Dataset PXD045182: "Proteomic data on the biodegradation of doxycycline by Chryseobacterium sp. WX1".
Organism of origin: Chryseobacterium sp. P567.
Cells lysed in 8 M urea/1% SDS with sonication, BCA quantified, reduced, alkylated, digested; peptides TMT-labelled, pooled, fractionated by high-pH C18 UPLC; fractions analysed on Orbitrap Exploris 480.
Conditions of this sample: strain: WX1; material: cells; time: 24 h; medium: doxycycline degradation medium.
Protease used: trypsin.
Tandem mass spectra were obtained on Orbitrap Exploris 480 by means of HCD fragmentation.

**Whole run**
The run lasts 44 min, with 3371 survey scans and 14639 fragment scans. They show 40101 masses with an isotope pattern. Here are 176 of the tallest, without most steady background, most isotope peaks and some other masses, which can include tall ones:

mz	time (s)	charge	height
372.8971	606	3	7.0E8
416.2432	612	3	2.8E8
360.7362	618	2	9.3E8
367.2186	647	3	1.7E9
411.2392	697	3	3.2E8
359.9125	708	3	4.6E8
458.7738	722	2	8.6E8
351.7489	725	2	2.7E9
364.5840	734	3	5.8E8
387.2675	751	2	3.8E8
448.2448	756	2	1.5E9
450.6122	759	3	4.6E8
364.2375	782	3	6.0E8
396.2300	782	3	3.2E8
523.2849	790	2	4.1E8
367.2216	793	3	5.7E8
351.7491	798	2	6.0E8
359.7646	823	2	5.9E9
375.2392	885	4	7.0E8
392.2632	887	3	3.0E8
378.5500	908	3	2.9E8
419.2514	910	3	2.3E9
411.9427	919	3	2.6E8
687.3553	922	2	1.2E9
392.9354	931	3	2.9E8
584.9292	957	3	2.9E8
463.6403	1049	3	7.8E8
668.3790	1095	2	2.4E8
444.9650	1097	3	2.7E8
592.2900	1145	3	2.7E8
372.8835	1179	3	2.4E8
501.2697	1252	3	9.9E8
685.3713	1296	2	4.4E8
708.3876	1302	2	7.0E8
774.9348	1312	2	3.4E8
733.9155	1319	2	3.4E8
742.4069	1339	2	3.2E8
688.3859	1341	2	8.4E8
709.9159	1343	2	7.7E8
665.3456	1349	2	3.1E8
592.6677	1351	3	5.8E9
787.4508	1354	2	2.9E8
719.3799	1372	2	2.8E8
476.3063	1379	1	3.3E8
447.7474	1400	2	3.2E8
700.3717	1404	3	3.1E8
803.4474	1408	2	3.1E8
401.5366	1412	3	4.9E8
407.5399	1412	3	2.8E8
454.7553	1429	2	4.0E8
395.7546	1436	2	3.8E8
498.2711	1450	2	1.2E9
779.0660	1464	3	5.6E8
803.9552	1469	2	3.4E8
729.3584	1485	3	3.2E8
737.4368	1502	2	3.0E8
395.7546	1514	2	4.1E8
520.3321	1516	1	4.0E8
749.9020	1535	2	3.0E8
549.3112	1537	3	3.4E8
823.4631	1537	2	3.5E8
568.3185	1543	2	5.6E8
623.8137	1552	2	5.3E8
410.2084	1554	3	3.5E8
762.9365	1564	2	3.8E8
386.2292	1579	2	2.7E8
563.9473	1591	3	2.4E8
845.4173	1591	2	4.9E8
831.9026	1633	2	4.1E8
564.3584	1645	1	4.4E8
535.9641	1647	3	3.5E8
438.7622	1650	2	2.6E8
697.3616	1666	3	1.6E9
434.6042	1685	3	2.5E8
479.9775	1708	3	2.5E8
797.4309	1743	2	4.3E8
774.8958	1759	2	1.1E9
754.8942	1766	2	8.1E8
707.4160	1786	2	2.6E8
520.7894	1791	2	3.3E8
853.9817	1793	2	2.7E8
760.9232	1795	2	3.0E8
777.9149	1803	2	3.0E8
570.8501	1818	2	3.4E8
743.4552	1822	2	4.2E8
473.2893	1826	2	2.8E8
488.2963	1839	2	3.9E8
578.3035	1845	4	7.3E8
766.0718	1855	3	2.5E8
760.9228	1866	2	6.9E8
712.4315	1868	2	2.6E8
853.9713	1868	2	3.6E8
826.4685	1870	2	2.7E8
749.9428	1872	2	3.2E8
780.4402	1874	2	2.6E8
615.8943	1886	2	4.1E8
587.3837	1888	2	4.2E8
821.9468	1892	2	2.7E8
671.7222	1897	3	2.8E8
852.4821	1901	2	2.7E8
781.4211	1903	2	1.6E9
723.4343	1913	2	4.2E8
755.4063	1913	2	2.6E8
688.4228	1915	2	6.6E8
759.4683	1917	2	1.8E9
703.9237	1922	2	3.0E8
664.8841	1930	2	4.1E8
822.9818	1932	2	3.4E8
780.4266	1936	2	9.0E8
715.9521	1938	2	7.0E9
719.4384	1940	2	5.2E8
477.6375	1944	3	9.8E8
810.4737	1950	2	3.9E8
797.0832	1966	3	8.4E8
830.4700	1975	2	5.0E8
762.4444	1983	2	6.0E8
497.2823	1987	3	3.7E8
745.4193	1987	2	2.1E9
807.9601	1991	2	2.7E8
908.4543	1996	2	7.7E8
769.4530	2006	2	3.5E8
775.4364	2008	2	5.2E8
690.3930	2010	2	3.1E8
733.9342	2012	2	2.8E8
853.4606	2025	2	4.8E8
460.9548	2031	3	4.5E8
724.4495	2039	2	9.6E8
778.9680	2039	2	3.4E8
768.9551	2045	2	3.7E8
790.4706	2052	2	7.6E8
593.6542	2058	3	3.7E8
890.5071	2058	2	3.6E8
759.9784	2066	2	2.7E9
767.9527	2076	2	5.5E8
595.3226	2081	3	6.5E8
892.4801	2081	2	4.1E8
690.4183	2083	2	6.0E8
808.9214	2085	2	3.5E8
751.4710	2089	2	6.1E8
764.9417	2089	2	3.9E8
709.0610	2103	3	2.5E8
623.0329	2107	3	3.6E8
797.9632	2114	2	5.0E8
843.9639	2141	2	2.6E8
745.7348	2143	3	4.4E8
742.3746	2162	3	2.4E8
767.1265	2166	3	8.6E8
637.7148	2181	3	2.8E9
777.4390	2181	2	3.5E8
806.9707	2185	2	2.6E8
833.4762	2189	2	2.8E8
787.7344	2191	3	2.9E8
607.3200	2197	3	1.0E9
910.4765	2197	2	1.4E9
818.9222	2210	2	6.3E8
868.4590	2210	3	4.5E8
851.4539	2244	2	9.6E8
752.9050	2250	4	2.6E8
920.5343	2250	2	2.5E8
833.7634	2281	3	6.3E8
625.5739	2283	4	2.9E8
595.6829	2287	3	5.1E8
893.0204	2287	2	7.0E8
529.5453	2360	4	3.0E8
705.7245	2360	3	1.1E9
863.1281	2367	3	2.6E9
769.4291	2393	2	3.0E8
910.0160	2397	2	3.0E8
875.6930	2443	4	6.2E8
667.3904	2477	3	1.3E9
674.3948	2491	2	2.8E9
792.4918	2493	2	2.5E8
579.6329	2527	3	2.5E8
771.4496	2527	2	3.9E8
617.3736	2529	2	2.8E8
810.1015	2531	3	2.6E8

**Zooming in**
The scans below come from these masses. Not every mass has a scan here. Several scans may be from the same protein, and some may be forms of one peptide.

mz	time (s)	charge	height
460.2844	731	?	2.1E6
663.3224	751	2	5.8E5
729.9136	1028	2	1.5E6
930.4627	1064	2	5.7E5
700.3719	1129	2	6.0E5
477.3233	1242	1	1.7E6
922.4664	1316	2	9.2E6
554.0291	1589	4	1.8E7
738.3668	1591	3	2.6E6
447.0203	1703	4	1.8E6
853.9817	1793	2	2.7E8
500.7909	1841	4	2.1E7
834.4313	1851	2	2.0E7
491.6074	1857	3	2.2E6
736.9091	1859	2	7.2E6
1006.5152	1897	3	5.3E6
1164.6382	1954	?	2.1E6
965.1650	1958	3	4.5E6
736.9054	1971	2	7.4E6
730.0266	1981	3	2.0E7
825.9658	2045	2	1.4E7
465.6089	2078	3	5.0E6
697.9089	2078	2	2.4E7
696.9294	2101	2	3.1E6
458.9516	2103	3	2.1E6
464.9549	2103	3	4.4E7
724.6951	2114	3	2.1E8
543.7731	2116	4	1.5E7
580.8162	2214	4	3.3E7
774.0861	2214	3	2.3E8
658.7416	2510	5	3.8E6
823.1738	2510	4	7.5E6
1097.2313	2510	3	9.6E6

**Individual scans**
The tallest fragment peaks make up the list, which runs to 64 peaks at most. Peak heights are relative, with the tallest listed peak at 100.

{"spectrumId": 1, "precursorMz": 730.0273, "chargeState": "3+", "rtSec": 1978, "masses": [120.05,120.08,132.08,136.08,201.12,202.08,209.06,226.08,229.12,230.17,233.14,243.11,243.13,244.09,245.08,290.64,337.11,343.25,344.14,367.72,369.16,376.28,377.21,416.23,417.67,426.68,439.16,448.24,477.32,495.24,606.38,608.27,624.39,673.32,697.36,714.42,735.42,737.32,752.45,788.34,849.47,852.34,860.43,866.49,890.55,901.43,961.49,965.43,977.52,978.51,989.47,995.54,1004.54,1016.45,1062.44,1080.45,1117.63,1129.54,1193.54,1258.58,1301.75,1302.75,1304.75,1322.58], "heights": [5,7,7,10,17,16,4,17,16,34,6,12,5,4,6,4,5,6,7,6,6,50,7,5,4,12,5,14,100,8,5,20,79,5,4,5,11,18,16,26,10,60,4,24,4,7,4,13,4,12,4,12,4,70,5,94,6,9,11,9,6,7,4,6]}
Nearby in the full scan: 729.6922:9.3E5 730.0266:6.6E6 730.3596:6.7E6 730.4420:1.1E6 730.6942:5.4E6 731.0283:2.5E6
Peak identities: y1 376.28; y2 477.32; y3 624.39; y4 752.45; y5 866.49; y6 995.54; b1 377.21; b2 448.24; b3 608.27; b4 737.32; b5 852.34; b6 965.43; b7 1080.45; b8 1193.54; b9 1322.58; y3-H2O 606.38; y4-NH3 735.42; y4-H2O 2+ 367.72; y5-NH3 849.47; y6-H2O 977.52; y6-NH3 978.51; b4-CH4SO 673.32; b5-CH4SO 788.34; b6-CH4SO 901.43; b7-CH4SO 1016.45; b7-H2O 1062.44; b8-CH4SO 1129.54; b9-CH4SO 1258.58; int. DL-CO 201.12; int. EN-H2O 226.08; int. DL 229.12; int. NQ 243.11; int. IE 243.13; int. EN 244.09; int. ED 245.08; int. DLD 344.14; immonium F 120.08; tag ion 230.17
Proposed peptide: [+229.1629]-M[+15.9949]AC[+57.0215]EDLDIENQFTK[+229.1629] (confidence 99%)
Source protein: META domain-containing protein (EU348_15030, A0A411DPZ2, Chryseobacterium indologenes)

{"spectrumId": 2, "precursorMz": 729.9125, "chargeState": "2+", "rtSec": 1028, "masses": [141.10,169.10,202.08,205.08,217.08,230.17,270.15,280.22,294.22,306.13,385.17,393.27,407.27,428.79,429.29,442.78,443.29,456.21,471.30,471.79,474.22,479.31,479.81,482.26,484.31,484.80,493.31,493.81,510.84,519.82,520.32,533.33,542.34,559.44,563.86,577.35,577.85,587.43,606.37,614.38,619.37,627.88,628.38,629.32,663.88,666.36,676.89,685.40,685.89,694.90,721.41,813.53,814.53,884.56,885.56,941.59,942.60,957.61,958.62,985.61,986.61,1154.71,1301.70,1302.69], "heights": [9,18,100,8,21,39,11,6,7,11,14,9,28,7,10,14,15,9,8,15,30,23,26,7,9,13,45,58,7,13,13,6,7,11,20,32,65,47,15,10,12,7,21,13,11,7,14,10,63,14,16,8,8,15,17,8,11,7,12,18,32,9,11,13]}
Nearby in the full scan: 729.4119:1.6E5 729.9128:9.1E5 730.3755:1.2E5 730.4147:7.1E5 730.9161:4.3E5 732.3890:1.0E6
Peak identities: y2 205.08; y3 306.13; y5 474.22; b1 587.43; b3 813.53; b4 884.56; b5 985.61; b5 2+ 493.31; b7 2+ 577.35; b8 2+ 627.88; b9 2+ 685.40; y5-H2O 456.21; b5-H2O 2+ 484.31; b5-NH3 2+ 484.80; b6-NH3 2+ 533.33; b8-NH3 2+ 619.37; b9-NH3 2+ 676.89; a1 559.44; a5 957.61; precursor-NH3 2+ 721.41; int. ATP 270.15; int. PATD 385.17; tag ion 230.17; b3 13C 814.53
Proposed peptide: [+229.1629]-K[+229.1629]PEATPATDA (confidence 99%)
Source protein: C-type cytochrome (EU348_18220, A0A411DRN9, Chryseobacterium indologenes)

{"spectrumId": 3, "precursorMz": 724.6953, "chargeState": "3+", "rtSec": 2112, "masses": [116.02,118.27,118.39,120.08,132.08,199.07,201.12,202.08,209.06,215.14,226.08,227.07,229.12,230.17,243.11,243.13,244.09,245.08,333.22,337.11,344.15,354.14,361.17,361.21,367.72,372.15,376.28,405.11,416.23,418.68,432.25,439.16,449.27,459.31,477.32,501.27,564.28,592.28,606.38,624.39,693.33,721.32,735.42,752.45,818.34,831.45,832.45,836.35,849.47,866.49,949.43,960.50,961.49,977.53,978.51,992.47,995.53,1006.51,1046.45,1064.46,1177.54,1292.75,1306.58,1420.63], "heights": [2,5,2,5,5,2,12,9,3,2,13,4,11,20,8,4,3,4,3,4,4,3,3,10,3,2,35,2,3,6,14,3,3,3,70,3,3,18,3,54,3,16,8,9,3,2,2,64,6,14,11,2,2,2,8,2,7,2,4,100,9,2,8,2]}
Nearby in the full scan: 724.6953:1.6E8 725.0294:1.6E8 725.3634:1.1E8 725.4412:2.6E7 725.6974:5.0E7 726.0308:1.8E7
Compared with scan 1, this peptide measures about 16.00 Da lighter. Recurring here: scan 1's y1, y2, y3, y4, y5 and y6. Moved by the same mass: scan 1's b1 to 361.21, b2 to 432.25, b3 to 592.28, b4 to 721.32, b5 to 836.35.
Peak identities: y1 376.28; y2 477.32; y3 624.39; y4 752.45; y5 866.49; y6 995.53; b1 361.21; b2 432.25; b3 592.28; b4 721.32; b5 836.35; b6 949.43; b7 1064.46; b8 1177.54; b9 1306.58; b10 1420.63; y2-H2O 459.31; y3-H2O 606.38; y4-NH3 735.42; y4-H2O 2+ 367.72; y5-NH3 849.47; y6-H2O 977.53; y6-NH3 978.51; b5-H2O 818.34; b7-H2O 1046.45; a1 333.22; a3 564.28; a4 693.33; int. DL-CO 201.12; int. IE-CO 215.14; int. EN-H2O 226.08; int. ED-H2O 227.07; int. DL 229.12; int. NQ 243.11; int. IE 243.13; int. EN 244.09; int. ED 245.08; int. DLD 344.15; int. ENQ-H2O 354.14; int. ENQ 372.15; int. C[+57.0215]ED 405.11; immonium F 120.08; tag ion 230.17
Proposed peptide: [+229.1629]-MAC[+57.0215]EDLDIENQFTK[+229.1629] (confidence 99%)
Source protein: META domain-containing protein (EU348_15030, A0A411DPZ2, Chryseobacterium indologenes)

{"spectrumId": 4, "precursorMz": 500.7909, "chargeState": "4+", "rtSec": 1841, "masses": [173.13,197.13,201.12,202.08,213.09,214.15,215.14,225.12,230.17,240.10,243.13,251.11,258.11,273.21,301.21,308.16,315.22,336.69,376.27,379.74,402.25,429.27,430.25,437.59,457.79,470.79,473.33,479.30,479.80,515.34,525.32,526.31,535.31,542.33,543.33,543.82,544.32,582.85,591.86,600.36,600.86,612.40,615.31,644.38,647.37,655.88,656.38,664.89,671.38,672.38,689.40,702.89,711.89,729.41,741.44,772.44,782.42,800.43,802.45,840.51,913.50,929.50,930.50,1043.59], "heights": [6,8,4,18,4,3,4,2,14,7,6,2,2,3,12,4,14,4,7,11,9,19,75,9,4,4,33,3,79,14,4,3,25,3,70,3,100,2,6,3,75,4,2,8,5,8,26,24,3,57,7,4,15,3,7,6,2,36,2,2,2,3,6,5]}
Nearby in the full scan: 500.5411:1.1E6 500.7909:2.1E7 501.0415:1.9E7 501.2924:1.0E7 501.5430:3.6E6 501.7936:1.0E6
Peak identities: y1 376.27; y2 473.33; y3 2+ 315.22; y4 2+ 379.74; y5 2+ 429.27; y6 2+ 479.80; y7 2+ 544.32; y8 2+ 600.86; y9 2+ 664.89; y10 2+ 729.41; b1 301.21; b2 430.25; b3 543.33; b4 672.38; b5 800.43; y3-NH3 612.40; y4-NH3 741.44; y5-NH3 840.51; y6-H2O 2+ 470.79; y7-H2O 2+ 535.31; y8-H2O 2+ 591.86; y9-H2O 2+ 655.88; y9-NH3 2+ 656.38; b3-H2O 525.32; b5-H2O 782.42; a1 273.21; a2 402.25; a3 515.34; a4 644.38; a5 772.44; int. TV-CO 173.13; int. TV 201.12; int. EL-CO 215.14; int. EL-H2O 225.12; int. EQ-H2O 240.10; int. EL 243.13; int. EQ 258.11; tag ion 230.17
Proposed peptide: [+229.1629]-AELEQLETVERPK[+229.1629] (confidence 99%)
Source protein: Transcription elongation factor GreA (greA, A0A411DSR2, Chryseobacterium indologenes)

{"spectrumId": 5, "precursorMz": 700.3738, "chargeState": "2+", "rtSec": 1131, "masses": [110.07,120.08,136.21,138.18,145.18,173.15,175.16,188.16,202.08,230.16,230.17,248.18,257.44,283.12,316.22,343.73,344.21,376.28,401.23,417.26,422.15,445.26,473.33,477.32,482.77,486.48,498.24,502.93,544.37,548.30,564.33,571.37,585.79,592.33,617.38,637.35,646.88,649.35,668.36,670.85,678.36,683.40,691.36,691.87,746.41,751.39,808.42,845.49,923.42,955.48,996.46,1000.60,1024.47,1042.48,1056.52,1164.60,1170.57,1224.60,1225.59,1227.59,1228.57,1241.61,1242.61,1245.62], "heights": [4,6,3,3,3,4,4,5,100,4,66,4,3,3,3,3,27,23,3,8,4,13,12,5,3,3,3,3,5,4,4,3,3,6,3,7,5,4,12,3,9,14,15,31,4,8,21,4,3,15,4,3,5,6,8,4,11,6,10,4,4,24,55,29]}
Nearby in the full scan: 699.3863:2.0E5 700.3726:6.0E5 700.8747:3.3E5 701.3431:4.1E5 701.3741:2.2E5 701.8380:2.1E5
Peak identities: y1 376.28; y2 477.32; y3 637.35; y4 751.39; y5 808.42; y6 955.48; y7 1056.52; b1 344.21; b2 445.26; b3 592.33; b4 649.35; b6 923.42; b7 1024.47; a1 316.22; a2 417.26; a3 564.33; precursor-H2O 2+ 691.36; precursor-NH3 2+ 691.87; immonium F 120.08; tag ion 230.17
Proposed peptide: [+229.1629]-NTFGNC[+57.0215]TK[+229.1629] (confidence 99%)
Source protein: DUF4280 domain-containing protein (AOB46_03930, A0A0N0IYH1, Chryseobacterium indologenes)

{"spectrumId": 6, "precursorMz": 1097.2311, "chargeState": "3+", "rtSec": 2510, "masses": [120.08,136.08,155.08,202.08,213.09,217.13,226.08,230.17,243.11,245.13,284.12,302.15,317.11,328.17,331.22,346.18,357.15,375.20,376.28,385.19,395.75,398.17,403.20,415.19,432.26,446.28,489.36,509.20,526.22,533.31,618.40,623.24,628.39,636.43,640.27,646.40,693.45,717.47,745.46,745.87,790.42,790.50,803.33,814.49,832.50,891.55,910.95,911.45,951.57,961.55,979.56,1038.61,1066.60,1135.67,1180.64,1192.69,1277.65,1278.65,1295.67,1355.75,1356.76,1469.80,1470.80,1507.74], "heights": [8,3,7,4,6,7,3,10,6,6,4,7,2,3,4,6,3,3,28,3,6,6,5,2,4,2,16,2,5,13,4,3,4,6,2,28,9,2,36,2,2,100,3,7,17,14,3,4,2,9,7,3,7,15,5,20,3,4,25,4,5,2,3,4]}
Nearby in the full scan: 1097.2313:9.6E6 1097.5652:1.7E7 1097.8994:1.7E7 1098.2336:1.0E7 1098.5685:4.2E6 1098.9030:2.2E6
Peak identities: y1 376.28; y2 489.36; y3 636.43; y4 693.45; y5 790.50; y5 2+ 395.75; y6 891.55; y6 2+ 446.28; y7 1038.61; y8 1135.67; y9 1192.69; y10 1355.75; y11 1469.80; b1 331.22; b2 432.26; b3 533.31; b4 646.40; b5 745.46; b6 832.50; b7 979.56; b8 1066.60; b9 1180.64; b10 1295.67; b12 1507.74; y12-H2O 2+ 790.42; b4-H2O 628.39; b6-H2O 814.49; b7-H2O 961.55; b10-H2O 1277.65; b10-NH3 1278.65; a4 618.40; a5 717.47; a7 951.57; int. GP 155.08; int. DP 213.09; int. PF-CO 217.13; int. NQ 243.11; int. PF 245.13; int. PDA 284.12; int. GPF 302.15; int. SND 317.11; int. PFT-H2O 328.17; int. PFT 346.18; int. NQN 357.15; int. PDAN 398.17; int. GPFT 403.20; int. PDANQ 526.22; int. PDANQN 640.27; immonium F 120.08; immonium Y 136.08; tag ion 230.17; y10 13C 1356.76; y11 13C 1470.80
Proposed peptide: [+229.1629]-TTTIVSFSNDPDANQNYGPFTPGFIK[+229.1629] (confidence 99%)
Source protein: ornithine aminotransferase (rocD, A0AAD0YWK2, Chryseobacterium indologenes)

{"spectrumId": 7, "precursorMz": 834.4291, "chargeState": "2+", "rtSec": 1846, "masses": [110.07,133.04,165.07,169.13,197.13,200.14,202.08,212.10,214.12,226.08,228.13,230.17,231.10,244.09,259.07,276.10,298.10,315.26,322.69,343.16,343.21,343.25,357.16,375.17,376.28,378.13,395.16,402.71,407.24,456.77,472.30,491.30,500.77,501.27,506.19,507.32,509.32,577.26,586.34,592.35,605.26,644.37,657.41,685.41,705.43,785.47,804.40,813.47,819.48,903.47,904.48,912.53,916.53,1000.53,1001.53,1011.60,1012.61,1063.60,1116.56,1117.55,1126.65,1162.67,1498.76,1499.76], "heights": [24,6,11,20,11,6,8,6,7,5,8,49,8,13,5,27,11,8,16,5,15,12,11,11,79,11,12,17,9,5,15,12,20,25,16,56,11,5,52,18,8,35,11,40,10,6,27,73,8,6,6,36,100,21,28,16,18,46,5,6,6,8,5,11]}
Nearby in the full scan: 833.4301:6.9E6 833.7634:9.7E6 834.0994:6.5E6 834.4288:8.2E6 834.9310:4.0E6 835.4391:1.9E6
Peak identities: y1 376.28; y2 491.30; y3 592.35; y4 705.43; y5 819.48; y6 916.53; y7 1063.60; y8 1162.67; b2 231.10; b3 378.13; b4 506.19; b5 605.26; a5 577.26; int. M[+15.9949]QV 375.17; tag ion 230.17
Proposed peptide: TEM[+15.9949]QVFPNLTDK[+229.1629] (confidence 99%)
Source protein: C-type cytochrome (EU348_18220, A0A411DRN9, Chryseobacterium indologenes)

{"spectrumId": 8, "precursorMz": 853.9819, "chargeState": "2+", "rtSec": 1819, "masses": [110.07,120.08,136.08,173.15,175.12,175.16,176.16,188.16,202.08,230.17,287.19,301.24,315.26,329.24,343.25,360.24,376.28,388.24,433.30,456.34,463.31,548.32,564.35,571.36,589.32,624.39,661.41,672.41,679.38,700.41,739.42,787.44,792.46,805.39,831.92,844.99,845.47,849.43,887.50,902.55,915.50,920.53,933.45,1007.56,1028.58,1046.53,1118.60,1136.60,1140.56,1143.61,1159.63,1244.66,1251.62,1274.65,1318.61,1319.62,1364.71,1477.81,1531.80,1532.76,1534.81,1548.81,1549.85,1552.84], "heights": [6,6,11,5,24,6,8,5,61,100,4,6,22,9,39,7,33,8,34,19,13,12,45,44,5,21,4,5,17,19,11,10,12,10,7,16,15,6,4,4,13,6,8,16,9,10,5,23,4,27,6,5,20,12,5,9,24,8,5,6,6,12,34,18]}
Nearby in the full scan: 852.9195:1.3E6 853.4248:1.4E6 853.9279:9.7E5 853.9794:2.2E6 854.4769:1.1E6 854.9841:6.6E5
Peak identities: y1 376.28; y2 463.31; y3 564.35; y4 679.38; y5 792.46; y6 920.53; y7 1007.56; y8 1136.60; y9 1251.62; y10 1364.71; b1 343.25; b2 456.34; b3 571.36; b4 700.41; b5 787.44; b6 915.50; b7 1028.58; b8 1143.61; b9 1244.66; y8-H2O 1118.60; a1 315.26; a4 672.41; a6 887.50; precursor-NH3 2+ 845.47; tag ion 230.17
Proposed peptide: [+229.1629]-IIDESQLDTSK[+229.1629] (confidence 99%)
Source protein: Transcription elongation factor GreA (greA, A0A411DSR2, Chryseobacterium indologenes)

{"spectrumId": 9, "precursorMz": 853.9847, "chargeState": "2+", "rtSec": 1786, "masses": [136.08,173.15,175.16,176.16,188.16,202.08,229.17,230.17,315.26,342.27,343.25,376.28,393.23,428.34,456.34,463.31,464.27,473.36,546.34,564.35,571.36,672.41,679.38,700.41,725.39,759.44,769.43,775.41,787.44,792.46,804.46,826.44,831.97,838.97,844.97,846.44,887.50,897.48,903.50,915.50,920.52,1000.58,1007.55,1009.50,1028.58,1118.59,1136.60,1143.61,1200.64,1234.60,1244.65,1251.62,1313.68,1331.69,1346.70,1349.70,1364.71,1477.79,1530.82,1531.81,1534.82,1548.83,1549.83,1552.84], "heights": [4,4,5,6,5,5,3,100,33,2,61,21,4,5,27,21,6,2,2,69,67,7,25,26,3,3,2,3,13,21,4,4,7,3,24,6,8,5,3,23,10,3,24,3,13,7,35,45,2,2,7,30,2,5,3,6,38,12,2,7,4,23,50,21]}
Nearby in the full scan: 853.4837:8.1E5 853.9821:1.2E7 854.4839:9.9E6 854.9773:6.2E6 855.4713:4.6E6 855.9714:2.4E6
The same precursor as scan 8. Recurring here: scan 8's y3, y4, y5, y6, y7, y8, y9 and y10.
Peak identities: y1 376.28; y2 463.31; y3 564.35; y4 679.38; y5 792.46; y6 920.52; y7 1007.55; y8 1136.60; y9 1251.62; y10 1364.71; b1 343.25; b2 456.34; b3 571.36; b4 700.41; b5 787.44; b6 915.50; b7 1028.58; b8 1143.61; b9 1244.65; b10 1331.69; y3-H2O 546.34; y6-NH3 903.50; y8-H2O 1118.59; y9-NH3 1234.60; y10-H2O 1346.70; b5-H2O 769.43; b6-H2O 897.48; b10-H2O 1313.68; a1 315.26; a2 428.34; a4 672.41; a5 759.44; a6 887.50; a7 1000.58; precursor-H2O 2+ 844.97; tag ion 230.17
Proposed peptide: [+229.1629]-IIDESQLDTSK[+229.1629] (confidence 99%)
Source protein: Transcription elongation factor GreA (greA, A0A411DSR2, Chryseobacterium indologenes)

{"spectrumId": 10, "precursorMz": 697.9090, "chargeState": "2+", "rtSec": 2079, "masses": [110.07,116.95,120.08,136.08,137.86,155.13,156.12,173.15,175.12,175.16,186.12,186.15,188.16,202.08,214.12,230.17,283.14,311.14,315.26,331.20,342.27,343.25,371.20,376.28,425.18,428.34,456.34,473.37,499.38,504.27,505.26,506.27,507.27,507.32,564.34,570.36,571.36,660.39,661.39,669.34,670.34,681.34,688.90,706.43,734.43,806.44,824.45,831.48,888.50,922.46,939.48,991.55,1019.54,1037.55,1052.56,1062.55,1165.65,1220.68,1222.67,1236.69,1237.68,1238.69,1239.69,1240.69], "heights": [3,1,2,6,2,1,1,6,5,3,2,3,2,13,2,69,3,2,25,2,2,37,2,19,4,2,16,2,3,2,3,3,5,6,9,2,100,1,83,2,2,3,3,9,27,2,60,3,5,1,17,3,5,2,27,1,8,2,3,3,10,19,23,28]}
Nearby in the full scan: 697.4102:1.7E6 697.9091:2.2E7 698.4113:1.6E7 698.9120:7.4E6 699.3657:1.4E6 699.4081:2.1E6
Peak identities: y1 376.28; y2 507.32; y3 564.34; y4 661.39; y4 2+ 331.20; y5 824.45; y6 939.48; y7 1052.56; b1 343.25; b2 456.34; b3 571.36; b4 734.43; b5 831.48; b6 888.50; b7 1019.54; y6-NH3 922.46; a1 315.26; a2 428.34; a4 706.43; a7 991.55; precursor-H2O 2+ 688.90; immonium Y 136.08; tag ion 230.17
Proposed peptide: [+229.1629]-ILDYPGMK[+229.1629] (confidence 99%)
Source protein: DinB family protein (EU348_09760, A0A411DM56, Chryseobacterium indologenes)

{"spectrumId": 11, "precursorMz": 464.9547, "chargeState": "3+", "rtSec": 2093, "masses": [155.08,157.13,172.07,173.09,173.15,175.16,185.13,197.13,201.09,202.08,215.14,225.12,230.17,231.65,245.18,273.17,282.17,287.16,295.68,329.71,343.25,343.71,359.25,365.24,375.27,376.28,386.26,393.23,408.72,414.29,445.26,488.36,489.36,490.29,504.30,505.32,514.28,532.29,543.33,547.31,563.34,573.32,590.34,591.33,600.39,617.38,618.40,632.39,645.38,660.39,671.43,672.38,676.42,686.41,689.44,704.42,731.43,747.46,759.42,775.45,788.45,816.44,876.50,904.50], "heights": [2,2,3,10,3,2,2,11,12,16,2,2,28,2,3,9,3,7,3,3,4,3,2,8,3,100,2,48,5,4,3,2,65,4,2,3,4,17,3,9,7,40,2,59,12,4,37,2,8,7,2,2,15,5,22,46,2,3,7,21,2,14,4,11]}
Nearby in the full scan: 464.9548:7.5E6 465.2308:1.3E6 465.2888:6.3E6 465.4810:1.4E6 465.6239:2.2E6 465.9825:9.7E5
Peak identities: y1 376.28; y2 489.36; y2 2+ 245.18; y3 618.40; y4 689.44; b1 393.23; b2 490.29; b3 591.33; b4 704.42; b5 775.45; b6 904.50; y1-NH3 359.25; y3-H2O 600.39; y4-H2O 671.43; b3-H2O 573.32; b4-H2O 686.41; a1 365.24; a3 563.34; a4 676.42; a5 747.46; a6 876.50; int. LA-CO 157.13; int. AE-CO 173.09; int. LA 185.13; int. TL-H2O 197.13; int. AE 201.09; int. TL 215.14; tag ion 230.17
Proposed peptide: [+229.1629]-YPTLAELK[+229.1629] (confidence 99%)
Source protein: DinB family protein (EU348_09760, A0A411DM56, Chryseobacterium indologenes)

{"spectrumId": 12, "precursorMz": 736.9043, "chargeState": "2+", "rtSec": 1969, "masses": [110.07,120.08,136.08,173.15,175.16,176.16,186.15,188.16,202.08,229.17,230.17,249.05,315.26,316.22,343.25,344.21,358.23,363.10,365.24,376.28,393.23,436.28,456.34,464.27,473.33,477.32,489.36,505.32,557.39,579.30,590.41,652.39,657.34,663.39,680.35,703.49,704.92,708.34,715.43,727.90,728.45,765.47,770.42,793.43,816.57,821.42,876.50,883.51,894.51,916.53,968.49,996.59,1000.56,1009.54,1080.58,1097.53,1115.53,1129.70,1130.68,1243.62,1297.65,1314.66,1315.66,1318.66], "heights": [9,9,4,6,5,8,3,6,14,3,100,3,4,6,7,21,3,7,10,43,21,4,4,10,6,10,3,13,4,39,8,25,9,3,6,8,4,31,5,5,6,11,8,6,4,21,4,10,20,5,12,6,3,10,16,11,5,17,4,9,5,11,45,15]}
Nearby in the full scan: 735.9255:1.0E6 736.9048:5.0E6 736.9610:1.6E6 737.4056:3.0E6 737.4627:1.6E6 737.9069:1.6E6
Peak identities: y1 376.28; y2 505.32; y3 652.39; y4 765.47; y5 894.51; y6 1009.54; y7 1080.58; b1 393.23; b2 464.27; b3 579.30; b4 708.34; b5 821.42; b6 968.49; b7 1097.53; y5-H2O 876.50; a1 365.24; a2 436.28; a4 680.35; a5 793.43; precursor-H2O 2+ 727.90; immonium F 120.08; immonium Y 136.08; tag ion 230.17
Proposed peptide: [+229.1629]-YAN[+0.9840]EIFEK[+229.1629] (confidence 99%)
Source protein: C-type cytochrome (EU348_18220, A0A411DRN9, Chryseobacterium indologenes)

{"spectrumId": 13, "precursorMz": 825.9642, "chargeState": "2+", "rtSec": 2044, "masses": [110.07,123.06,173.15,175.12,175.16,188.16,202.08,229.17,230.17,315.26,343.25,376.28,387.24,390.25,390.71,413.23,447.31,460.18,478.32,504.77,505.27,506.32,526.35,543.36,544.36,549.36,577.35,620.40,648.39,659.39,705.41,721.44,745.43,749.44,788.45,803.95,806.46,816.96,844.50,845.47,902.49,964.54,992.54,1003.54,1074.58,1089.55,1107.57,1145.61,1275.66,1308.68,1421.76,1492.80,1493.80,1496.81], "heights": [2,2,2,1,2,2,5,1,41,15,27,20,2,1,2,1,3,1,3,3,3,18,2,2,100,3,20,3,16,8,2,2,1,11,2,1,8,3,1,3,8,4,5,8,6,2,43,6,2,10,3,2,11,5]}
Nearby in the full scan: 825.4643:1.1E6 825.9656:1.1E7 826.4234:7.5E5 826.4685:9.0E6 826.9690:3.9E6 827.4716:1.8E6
Peak identities: y1 376.28; y2 447.31; y3 544.36; y4 659.39; y5 845.47; y6 902.49; y7 1003.54; y8 1074.58; y9 1145.61; y10 1308.68; b1 343.25; b2 506.32; b3 577.35; b4 648.39; b5 749.44; b6 806.46; b7 992.54; b8 1107.57; b10 1275.66; y3-H2O 526.35; b6-H2O 788.45; b8-H2O 1089.55; a1 315.26; a2 478.32; a3 549.36; a4 620.40; a5 721.44; a7 964.54; precursor-H2O 2+ 816.96; int. TGWD 460.18; tag ion 230.17
Proposed peptide: [+229.1629]-IYAATGWDPAK[+229.1629] (confidence 99%)
Source protein: C-type cytochrome (EU348_18220, A0A411DRN9, Chryseobacterium indologenes)

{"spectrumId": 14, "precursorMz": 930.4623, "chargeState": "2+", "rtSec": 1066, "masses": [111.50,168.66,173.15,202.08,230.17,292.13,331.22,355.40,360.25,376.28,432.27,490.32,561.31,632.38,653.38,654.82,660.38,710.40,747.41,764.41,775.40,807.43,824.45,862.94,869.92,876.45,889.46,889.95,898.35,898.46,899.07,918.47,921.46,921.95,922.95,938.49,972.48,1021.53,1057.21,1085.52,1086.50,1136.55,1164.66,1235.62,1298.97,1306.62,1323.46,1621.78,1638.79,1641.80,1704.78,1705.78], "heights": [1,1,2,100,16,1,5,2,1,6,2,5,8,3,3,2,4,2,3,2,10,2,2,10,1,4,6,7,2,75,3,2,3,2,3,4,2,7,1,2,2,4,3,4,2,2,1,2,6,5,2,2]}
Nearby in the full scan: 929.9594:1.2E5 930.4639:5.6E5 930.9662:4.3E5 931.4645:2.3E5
Peak identities: y1 376.28; y2 490.32; y3 653.38; y4 710.40; y5 824.45; y6 938.49; y7 1085.52; b1 331.22; b2 432.27; b3 561.31; b4 660.38; b5 775.40; y7-CH4SO 1021.53; y8-CH4SO 1136.55; y9-CH4SO 1235.62; b7-CH4SO 972.48; a4 632.38; a5 747.41; precursor-CH4SO 2+ 898.46; precursor-H2O 2+ 921.46; precursor-NH3 2+ 921.95; tag ion 230.17
Proposed peptide: [+229.1629]-TTEVDM[+15.9949]NNGYNK[+229.1629] (confidence 99%)
Source protein: C-type cytochrome (EU348_18220, A0A411DRN9, Chryseobacterium indologenes)

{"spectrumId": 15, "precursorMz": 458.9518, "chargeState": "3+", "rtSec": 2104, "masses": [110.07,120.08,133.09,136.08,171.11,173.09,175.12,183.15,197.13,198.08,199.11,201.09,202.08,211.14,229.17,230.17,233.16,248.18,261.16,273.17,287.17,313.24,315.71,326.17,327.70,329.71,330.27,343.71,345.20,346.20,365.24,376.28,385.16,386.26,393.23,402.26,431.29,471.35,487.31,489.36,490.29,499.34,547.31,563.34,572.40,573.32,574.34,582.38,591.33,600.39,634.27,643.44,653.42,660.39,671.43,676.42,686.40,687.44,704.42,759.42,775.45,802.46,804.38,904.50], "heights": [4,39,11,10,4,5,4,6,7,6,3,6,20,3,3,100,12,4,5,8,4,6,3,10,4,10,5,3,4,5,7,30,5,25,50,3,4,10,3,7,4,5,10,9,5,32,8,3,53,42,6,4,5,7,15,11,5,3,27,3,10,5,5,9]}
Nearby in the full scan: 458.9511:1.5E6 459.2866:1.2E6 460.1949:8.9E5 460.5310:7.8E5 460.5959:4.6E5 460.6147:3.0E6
Compared with scan 11, the neutral mass is about 18.01 Da lighter. Recurring here: that scan's b1, b2, b3, b4, b5, y1 and y2. Shifted by that mass: scan 11's y3 to 600.39, y4 to 671.43.
Peak identities: y1 376.28; y2 489.36; y3 600.39; y4 671.43; b1 393.23; b2 490.29; b3 591.33; b4 704.42; b5 775.45; y2-H2O 471.35; y3-H2O 582.38; y4-H2O 653.42; y4-NH3 2+ 327.70; b3-H2O 573.32; b4-H2O 686.40; a1 365.24; a3 563.34; a4 676.42; int. PT-CO 171.11; int. PT 199.11; immonium Y 136.08; tag ion 230.17
Proposed peptide: [+229.1629]-YPTLAE[-18.0106]LK[+229.1629] (confidence 80%) / other (confidence 20%)
Source protein: DinB family protein (EU348_09760, A0A411DM56, Chryseobacterium indologenes), if the peptide is right

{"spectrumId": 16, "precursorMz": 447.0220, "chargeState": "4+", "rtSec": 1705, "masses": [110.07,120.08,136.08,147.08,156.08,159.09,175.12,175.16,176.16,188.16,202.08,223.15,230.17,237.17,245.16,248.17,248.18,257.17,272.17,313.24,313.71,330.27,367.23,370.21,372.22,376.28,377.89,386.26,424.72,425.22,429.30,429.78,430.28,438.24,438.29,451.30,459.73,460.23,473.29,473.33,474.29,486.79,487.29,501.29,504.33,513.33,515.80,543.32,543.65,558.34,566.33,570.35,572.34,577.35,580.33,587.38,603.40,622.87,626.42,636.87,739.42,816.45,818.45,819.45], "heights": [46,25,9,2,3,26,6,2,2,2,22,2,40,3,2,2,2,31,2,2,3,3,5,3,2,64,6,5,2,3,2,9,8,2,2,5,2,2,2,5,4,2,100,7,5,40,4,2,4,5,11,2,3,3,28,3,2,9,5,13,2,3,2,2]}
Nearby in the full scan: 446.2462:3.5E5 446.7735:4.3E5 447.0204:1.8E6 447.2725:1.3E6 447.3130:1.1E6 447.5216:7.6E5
Peak identities: y1 376.28; y2 513.33; y2 2+ 257.17; y3 626.42; y3 2+ 313.71; b2 386.26; b3 501.29; b4 2+ 429.78; b5 2+ 487.29; b6 2+ 580.33; b7 2+ 636.87; a3 473.29; immonium H 110.07; immonium W 159.09; tag ion 230.17
Proposed peptide: [+229.1629]-GVDK[+229.1629]DWLHK[+229.1629] (confidence 99%)
Source protein: C-type cytochrome (EU348_18220, A0A411DRN9, Chryseobacterium indologenes)

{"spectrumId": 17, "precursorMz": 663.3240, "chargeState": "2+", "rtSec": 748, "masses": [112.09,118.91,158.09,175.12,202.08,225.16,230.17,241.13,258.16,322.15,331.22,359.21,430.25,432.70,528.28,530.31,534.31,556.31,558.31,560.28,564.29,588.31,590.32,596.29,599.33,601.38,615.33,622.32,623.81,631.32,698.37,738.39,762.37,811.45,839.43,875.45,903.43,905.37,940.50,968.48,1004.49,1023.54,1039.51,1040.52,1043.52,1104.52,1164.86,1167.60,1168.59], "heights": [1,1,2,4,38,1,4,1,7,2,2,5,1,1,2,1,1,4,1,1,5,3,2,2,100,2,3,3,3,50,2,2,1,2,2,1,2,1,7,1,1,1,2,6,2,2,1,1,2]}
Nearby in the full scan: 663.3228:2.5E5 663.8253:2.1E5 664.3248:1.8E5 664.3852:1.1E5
Peak identities: y1 175.12; y2 322.15; y4 564.29; b1 359.21; b2 430.25; b3 558.31; b4 615.33; b5 762.37; b6 875.45; b7 1004.49; y1-NH3 158.09; y2-CH4SO 258.16; y8-CH4SO 903.43; b5-CH4SO 698.37; b6-CH4SO 811.45; b7-CH4SO 940.50; a1 331.22; a3 530.31; precursor-CH4SO 2+ 631.32; immonium R-NH3 112.09; tag ion 230.17
Proposed peptide: [+229.1629]-EAQGM[+15.9949]LEM[+15.9949]R (confidence 90%)
Source protein: Transcription elongation factor GreA (greA, A0A411DSR2, Chryseobacterium indologenes)

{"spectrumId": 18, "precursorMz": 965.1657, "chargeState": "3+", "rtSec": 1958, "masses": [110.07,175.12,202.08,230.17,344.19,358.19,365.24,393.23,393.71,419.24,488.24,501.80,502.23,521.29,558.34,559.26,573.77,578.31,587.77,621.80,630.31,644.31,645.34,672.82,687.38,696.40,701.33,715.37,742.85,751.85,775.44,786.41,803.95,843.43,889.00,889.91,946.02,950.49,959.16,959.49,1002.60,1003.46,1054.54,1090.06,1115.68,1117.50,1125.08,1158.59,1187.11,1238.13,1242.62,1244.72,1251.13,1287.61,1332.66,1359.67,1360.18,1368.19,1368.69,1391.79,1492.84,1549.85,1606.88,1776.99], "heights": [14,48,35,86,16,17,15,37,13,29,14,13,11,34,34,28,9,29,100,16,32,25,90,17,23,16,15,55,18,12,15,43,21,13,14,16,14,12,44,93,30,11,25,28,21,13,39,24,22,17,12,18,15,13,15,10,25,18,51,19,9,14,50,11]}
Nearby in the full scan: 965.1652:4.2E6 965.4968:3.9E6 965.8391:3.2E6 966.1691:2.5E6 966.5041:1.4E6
Peak identities: -
Proposed peptide: none found

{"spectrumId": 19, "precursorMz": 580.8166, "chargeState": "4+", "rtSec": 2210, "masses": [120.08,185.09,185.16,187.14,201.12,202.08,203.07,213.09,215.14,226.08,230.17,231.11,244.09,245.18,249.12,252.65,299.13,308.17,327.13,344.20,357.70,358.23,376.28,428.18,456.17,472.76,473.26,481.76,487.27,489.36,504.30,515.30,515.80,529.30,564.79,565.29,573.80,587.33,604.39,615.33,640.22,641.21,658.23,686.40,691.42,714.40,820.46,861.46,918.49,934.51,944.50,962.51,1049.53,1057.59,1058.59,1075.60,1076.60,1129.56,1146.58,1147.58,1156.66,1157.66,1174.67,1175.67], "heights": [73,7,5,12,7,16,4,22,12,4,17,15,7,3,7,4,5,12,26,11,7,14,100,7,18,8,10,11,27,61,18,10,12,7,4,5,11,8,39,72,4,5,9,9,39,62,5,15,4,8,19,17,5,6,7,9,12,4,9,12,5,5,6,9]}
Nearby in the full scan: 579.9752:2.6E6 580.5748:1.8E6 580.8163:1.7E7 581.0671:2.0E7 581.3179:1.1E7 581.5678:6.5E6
Peak identities: y1 376.28; y2 489.36; y2 2+ 245.18; y3 604.39; y4 691.42; y5 820.46; y6 934.51; y7 1049.53; y8 1146.58; y8 2+ 573.80; b1 358.23; b2 487.27; b3 615.33; b4 714.40; b5 861.46; b6 962.51; b7 1075.60; b8 1174.67; y8-NH3 1129.56; y8-H2O 2+ 564.79; b6-H2O 944.50; b7-H2O 1057.59; b8-H2O 1156.66; a3 587.33; a4 686.40; int. PD-CO 185.09; int. TL-CO 187.14; int. SD 203.07; int. PD 213.09; int. TL 215.14; int. NE-H2O 226.08; int. FT-H2O 231.11; int. NE 244.09; int. FT 249.12; int. PDN 327.13; int. PDNE 456.17; int. PDNESD 658.23; immonium F 120.08; tag ion 230.17; b7-H2O 13C 1058.59; y8 13C 1147.58; b8-H2O 13C 1157.66
Proposed peptide: [+229.1629]-QEQVFTLVPDNESDLK[+229.1629] (confidence 99%)
Source protein: Transcription elongation factor GreA (greA, A0A411DSR2, Chryseobacterium indologenes)

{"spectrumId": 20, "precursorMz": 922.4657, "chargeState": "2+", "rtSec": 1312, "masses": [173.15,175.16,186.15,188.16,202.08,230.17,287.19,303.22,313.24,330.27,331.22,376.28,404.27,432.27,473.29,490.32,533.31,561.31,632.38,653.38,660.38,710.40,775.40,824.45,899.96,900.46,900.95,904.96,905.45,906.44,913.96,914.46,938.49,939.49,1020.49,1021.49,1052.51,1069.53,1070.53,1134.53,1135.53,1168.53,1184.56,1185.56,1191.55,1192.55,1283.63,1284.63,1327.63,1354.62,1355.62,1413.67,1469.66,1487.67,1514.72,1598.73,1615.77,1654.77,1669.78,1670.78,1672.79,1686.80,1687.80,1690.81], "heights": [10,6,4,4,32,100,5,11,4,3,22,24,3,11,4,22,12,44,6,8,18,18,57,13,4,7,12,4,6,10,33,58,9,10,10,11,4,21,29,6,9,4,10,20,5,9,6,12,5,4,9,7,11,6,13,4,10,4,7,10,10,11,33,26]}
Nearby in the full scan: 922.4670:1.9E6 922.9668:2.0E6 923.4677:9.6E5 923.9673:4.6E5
Relative to scan 14, the neutral mass is about 15.99 Da lighter. Recurring here: scan 14's b4, b5, y1, y2, y3, y4, y5 and y6. Moved by the same mass: scan 14's y7 to 1069.53.
Peak identities: y1 376.28; y2 490.32; y3 653.38; y4 710.40; y5 824.45; y6 938.49; y7 1069.53; y8 1184.56; y9 1283.63; b1 331.22; b2 432.27; b3 561.31; b4 660.38; b5 775.40; b6 906.44; b7 1020.49; b8 1134.53; b9 1191.55; b10 1354.62; y2-NH3 473.29; y7-NH3 1052.51; a1 303.22; a2 404.27; a3 533.31; a4 632.38; precursor-NH3 2+ 913.96; tag ion 230.17; precursor-NH3 2+ 13C 914.46; y6 13C 939.49; b7 13C 1021.49
Proposed peptide: [+229.1629]-TTEVDMNNGYNK[+229.1629] (confidence 99%)
Source protein: C-type cytochrome (EU348_18220, A0A411DRN9, Chryseobacterium indologenes)

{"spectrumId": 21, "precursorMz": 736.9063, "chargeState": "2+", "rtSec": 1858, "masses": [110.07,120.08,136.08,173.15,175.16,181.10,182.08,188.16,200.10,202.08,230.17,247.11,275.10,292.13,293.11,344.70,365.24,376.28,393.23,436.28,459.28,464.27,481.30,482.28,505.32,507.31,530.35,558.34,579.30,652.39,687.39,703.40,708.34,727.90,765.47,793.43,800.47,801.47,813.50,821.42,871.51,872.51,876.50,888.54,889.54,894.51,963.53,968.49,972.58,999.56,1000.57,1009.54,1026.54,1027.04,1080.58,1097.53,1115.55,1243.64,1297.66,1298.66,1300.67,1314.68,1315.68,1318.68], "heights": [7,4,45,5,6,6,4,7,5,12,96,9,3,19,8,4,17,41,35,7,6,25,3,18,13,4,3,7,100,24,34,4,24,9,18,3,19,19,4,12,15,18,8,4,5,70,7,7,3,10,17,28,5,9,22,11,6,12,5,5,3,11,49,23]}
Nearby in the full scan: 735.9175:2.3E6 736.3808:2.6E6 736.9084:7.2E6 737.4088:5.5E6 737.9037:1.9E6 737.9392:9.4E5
The same precursor as scan 12, but 2 min earlier. Recurring here: scan 12's b7, y1, y2, y3, y4, y5, y6 and y7.
Peak identities: y1 376.28; y2 505.32; y3 652.39; y4 765.47; y5 894.51; y6 1009.54; y7 1080.58; b1 393.23; b2 464.27; b3 579.30; b4 708.34; b5 821.42; b6 968.49; b7 1097.53; y5-H2O 876.50; a1 365.24; a2 436.28; a5 793.43; precursor-H2O 2+ 727.90; immonium F 120.08; immonium Y 136.08; tag ion 230.17
Proposed peptide: [+229.1629]-YAN[+0.9840]EIFEK[+229.1629] (confidence 99%)
Source protein: C-type cytochrome (EU348_18220, A0A411DRN9, Chryseobacterium indologenes)

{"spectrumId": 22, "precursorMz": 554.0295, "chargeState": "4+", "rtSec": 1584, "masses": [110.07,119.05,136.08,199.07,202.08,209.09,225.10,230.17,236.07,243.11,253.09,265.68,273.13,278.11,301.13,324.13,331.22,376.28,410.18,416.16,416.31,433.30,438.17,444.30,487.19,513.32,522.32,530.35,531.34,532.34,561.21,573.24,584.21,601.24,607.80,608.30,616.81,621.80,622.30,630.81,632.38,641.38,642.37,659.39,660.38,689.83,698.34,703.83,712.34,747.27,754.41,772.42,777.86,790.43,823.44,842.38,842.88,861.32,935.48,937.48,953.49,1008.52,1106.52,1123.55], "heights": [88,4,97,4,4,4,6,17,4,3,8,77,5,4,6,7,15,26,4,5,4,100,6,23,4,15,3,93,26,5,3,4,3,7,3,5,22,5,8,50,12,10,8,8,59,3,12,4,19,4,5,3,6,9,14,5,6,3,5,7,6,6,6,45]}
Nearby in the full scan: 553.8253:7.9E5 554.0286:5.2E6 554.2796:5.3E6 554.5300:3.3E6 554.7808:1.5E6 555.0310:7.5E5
Peak identities: y1 376.28; y2 433.30; y3 530.35; y3 2+ 265.68; y4 659.39; y5 790.43; y6 953.49; b1 331.22; b2 444.30; b4 660.38; b5 823.44; b6 937.48; b7 1008.52; b8 1123.55; b9 2+ 630.81; b10 2+ 712.34; b11 2+ 777.86; b12 2+ 842.38; y4-H2O 641.38; y5-H2O 772.42; y6-H2O 935.48; b3-H2O 513.32; b4-H2O 642.37; b8-NH3 1106.52; b9-H2O 2+ 621.80; b9-NH3 2+ 622.30; b10-NH3 2+ 703.83; a2 416.31; a4 632.38; int. DH-CO 225.10; int. DH 253.09; int. HY-CO 273.13; int. YN 278.11; int. HY 301.13; int. ADH 324.13; int. DHY 416.16; int. NADH 438.17; int. ADHY 487.19; int. HYME 561.21; immonium H 110.07; immonium Y 136.08; tag ion 230.17; b12 2+ 13C 842.88
Proposed peptide: [+229.1629]-TISEYNADHYMEPGK[+229.1629] (confidence 99%)
Source protein: C-type cytochrome (EU348_18220, A0A411DRN9, Chryseobacterium indologenes)

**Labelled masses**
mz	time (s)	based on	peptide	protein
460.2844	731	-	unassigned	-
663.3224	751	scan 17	[+229.1629]-EAQGM[+15.9949]LEM[+15.9949]R	greA
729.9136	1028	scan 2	[+229.1629]-K[+229.1629]PEATPATDA	C-type cytochrome (A0A411DRN9)
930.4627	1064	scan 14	[+229.1629]-TTEVDM[+15.9949]NNGYNK[+229.1629]	C-type cytochrome (A0A411DRN9)
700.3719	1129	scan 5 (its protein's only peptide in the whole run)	[+229.1629]-NTFGNC[+57.0215]TK[+229.1629]	DUF4280 domain-containing protein (A0A0N0IYH1) (rests on one peptide)
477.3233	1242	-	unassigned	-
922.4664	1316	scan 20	[+229.1629]-TTEVDMNNGYNK[+229.1629]	C-type cytochrome (A0A411DRN9)
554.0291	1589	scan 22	[+229.1629]-TISEYNADHYMEPGK[+229.1629]	C-type cytochrome (A0A411DRN9)
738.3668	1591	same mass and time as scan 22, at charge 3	[+229.1629]-TISEYNADHYMEPGK[+229.1629]	C-type cytochrome (A0A411DRN9)
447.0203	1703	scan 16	[+229.1629]-GVDK[+229.1629]DWLHK[+229.1629]	C-type cytochrome (A0A411DRN9)
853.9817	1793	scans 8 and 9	[+229.1629]-IIDESQLDTSK[+229.1629]	greA
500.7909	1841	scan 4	[+229.1629]-AELEQLETVERPK[+229.1629]	greA
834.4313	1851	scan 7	TEM[+15.9949]QVFPNLTDK[+229.1629]	C-type cytochrome (A0A411DRN9)
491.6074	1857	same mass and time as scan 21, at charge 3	[+229.1629]-YAN[+0.9840]EIFEK[+229.1629]	C-type cytochrome (A0A411DRN9)
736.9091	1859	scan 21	[+229.1629]-YAN[+0.9840]EIFEK[+229.1629]	C-type cytochrome (A0A411DRN9)
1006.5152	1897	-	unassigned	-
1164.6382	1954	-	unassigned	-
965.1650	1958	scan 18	unassigned	-
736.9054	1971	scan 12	[+229.1629]-YAN[+0.9840]EIFEK[+229.1629]	C-type cytochrome (A0A411DRN9)
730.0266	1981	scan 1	[+229.1629]-M[+15.9949]AC[+57.0215]EDLDIENQFTK[+229.1629]	META domain-containing protein (A0A411DPZ2)
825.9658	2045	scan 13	[+229.1629]-IYAATGWDPAK[+229.1629]	C-type cytochrome (A0A411DRN9)
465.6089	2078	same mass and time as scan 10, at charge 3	[+229.1629]-ILDYPGMK[+229.1629]	DinB family protein (A0A411DM56)
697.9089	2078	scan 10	[+229.1629]-ILDYPGMK[+229.1629]	DinB family protein (A0A411DM56)
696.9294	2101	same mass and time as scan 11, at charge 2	[+229.1629]-YPTLAELK[+229.1629]	DinB family protein (A0A411DM56)
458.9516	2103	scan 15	[+229.1629]-YPTLAE[-18.0106]LK[+229.1629] (uncertain)	DinB family protein (A0A411DM56), if the peptide is right
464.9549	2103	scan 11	[+229.1629]-YPTLAELK[+229.1629]	DinB family protein (A0A411DM56)
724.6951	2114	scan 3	[+229.1629]-MAC[+57.0215]EDLDIENQFTK[+229.1629]	META domain-containing protein (A0A411DPZ2)
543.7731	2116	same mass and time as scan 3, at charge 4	[+229.1629]-MAC[+57.0215]EDLDIENQFTK[+229.1629]	META domain-containing protein (A0A411DPZ2)
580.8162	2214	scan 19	[+229.1629]-QEQVFTLVPDNESDLK[+229.1629]	greA
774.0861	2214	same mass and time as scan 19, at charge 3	[+229.1629]-QEQVFTLVPDNESDLK[+229.1629]	greA
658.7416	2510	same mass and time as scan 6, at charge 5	[+229.1629]-TTTIVSFSNDPDANQNYGPFTPGFIK[+229.1629]	rocD
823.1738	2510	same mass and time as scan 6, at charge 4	[+229.1629]-TTTIVSFSNDPDANQNYGPFTPGFIK[+229.1629]	rocD
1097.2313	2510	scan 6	[+229.1629]-TTTIVSFSNDPDANQNYGPFTPGFIK[+229.1629]	rocD

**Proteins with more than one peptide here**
- Scans 2, 7, 12, 13, 14, 16, 20, 21 and 22: 7 peptides of C-type cytochrome (EU348_18220, A0A411DRN9, Chryseobacterium indologenes). These scans cover residues 70-78, 93-100, 104-115, 134-143, 285-299, 311-321 and 405-416 of its 452 residues.
- Scans 4, 8, 9, 17 and 19: 4 peptides of Transcription elongation factor GreA (greA, A0A411DSR2, Chryseobacterium indologenes). These scans cover residues 15-27, 52-60, 73-83 and 99-114 of its 156 residues.
- Scans 10 and 11: 2 peptides of DinB family protein (EU348_09760, A0A411DM56, Chryseobacterium indologenes). These scans cover residues 88-95 and 158-165 of its 174 residues. Scan 15 may belong here too.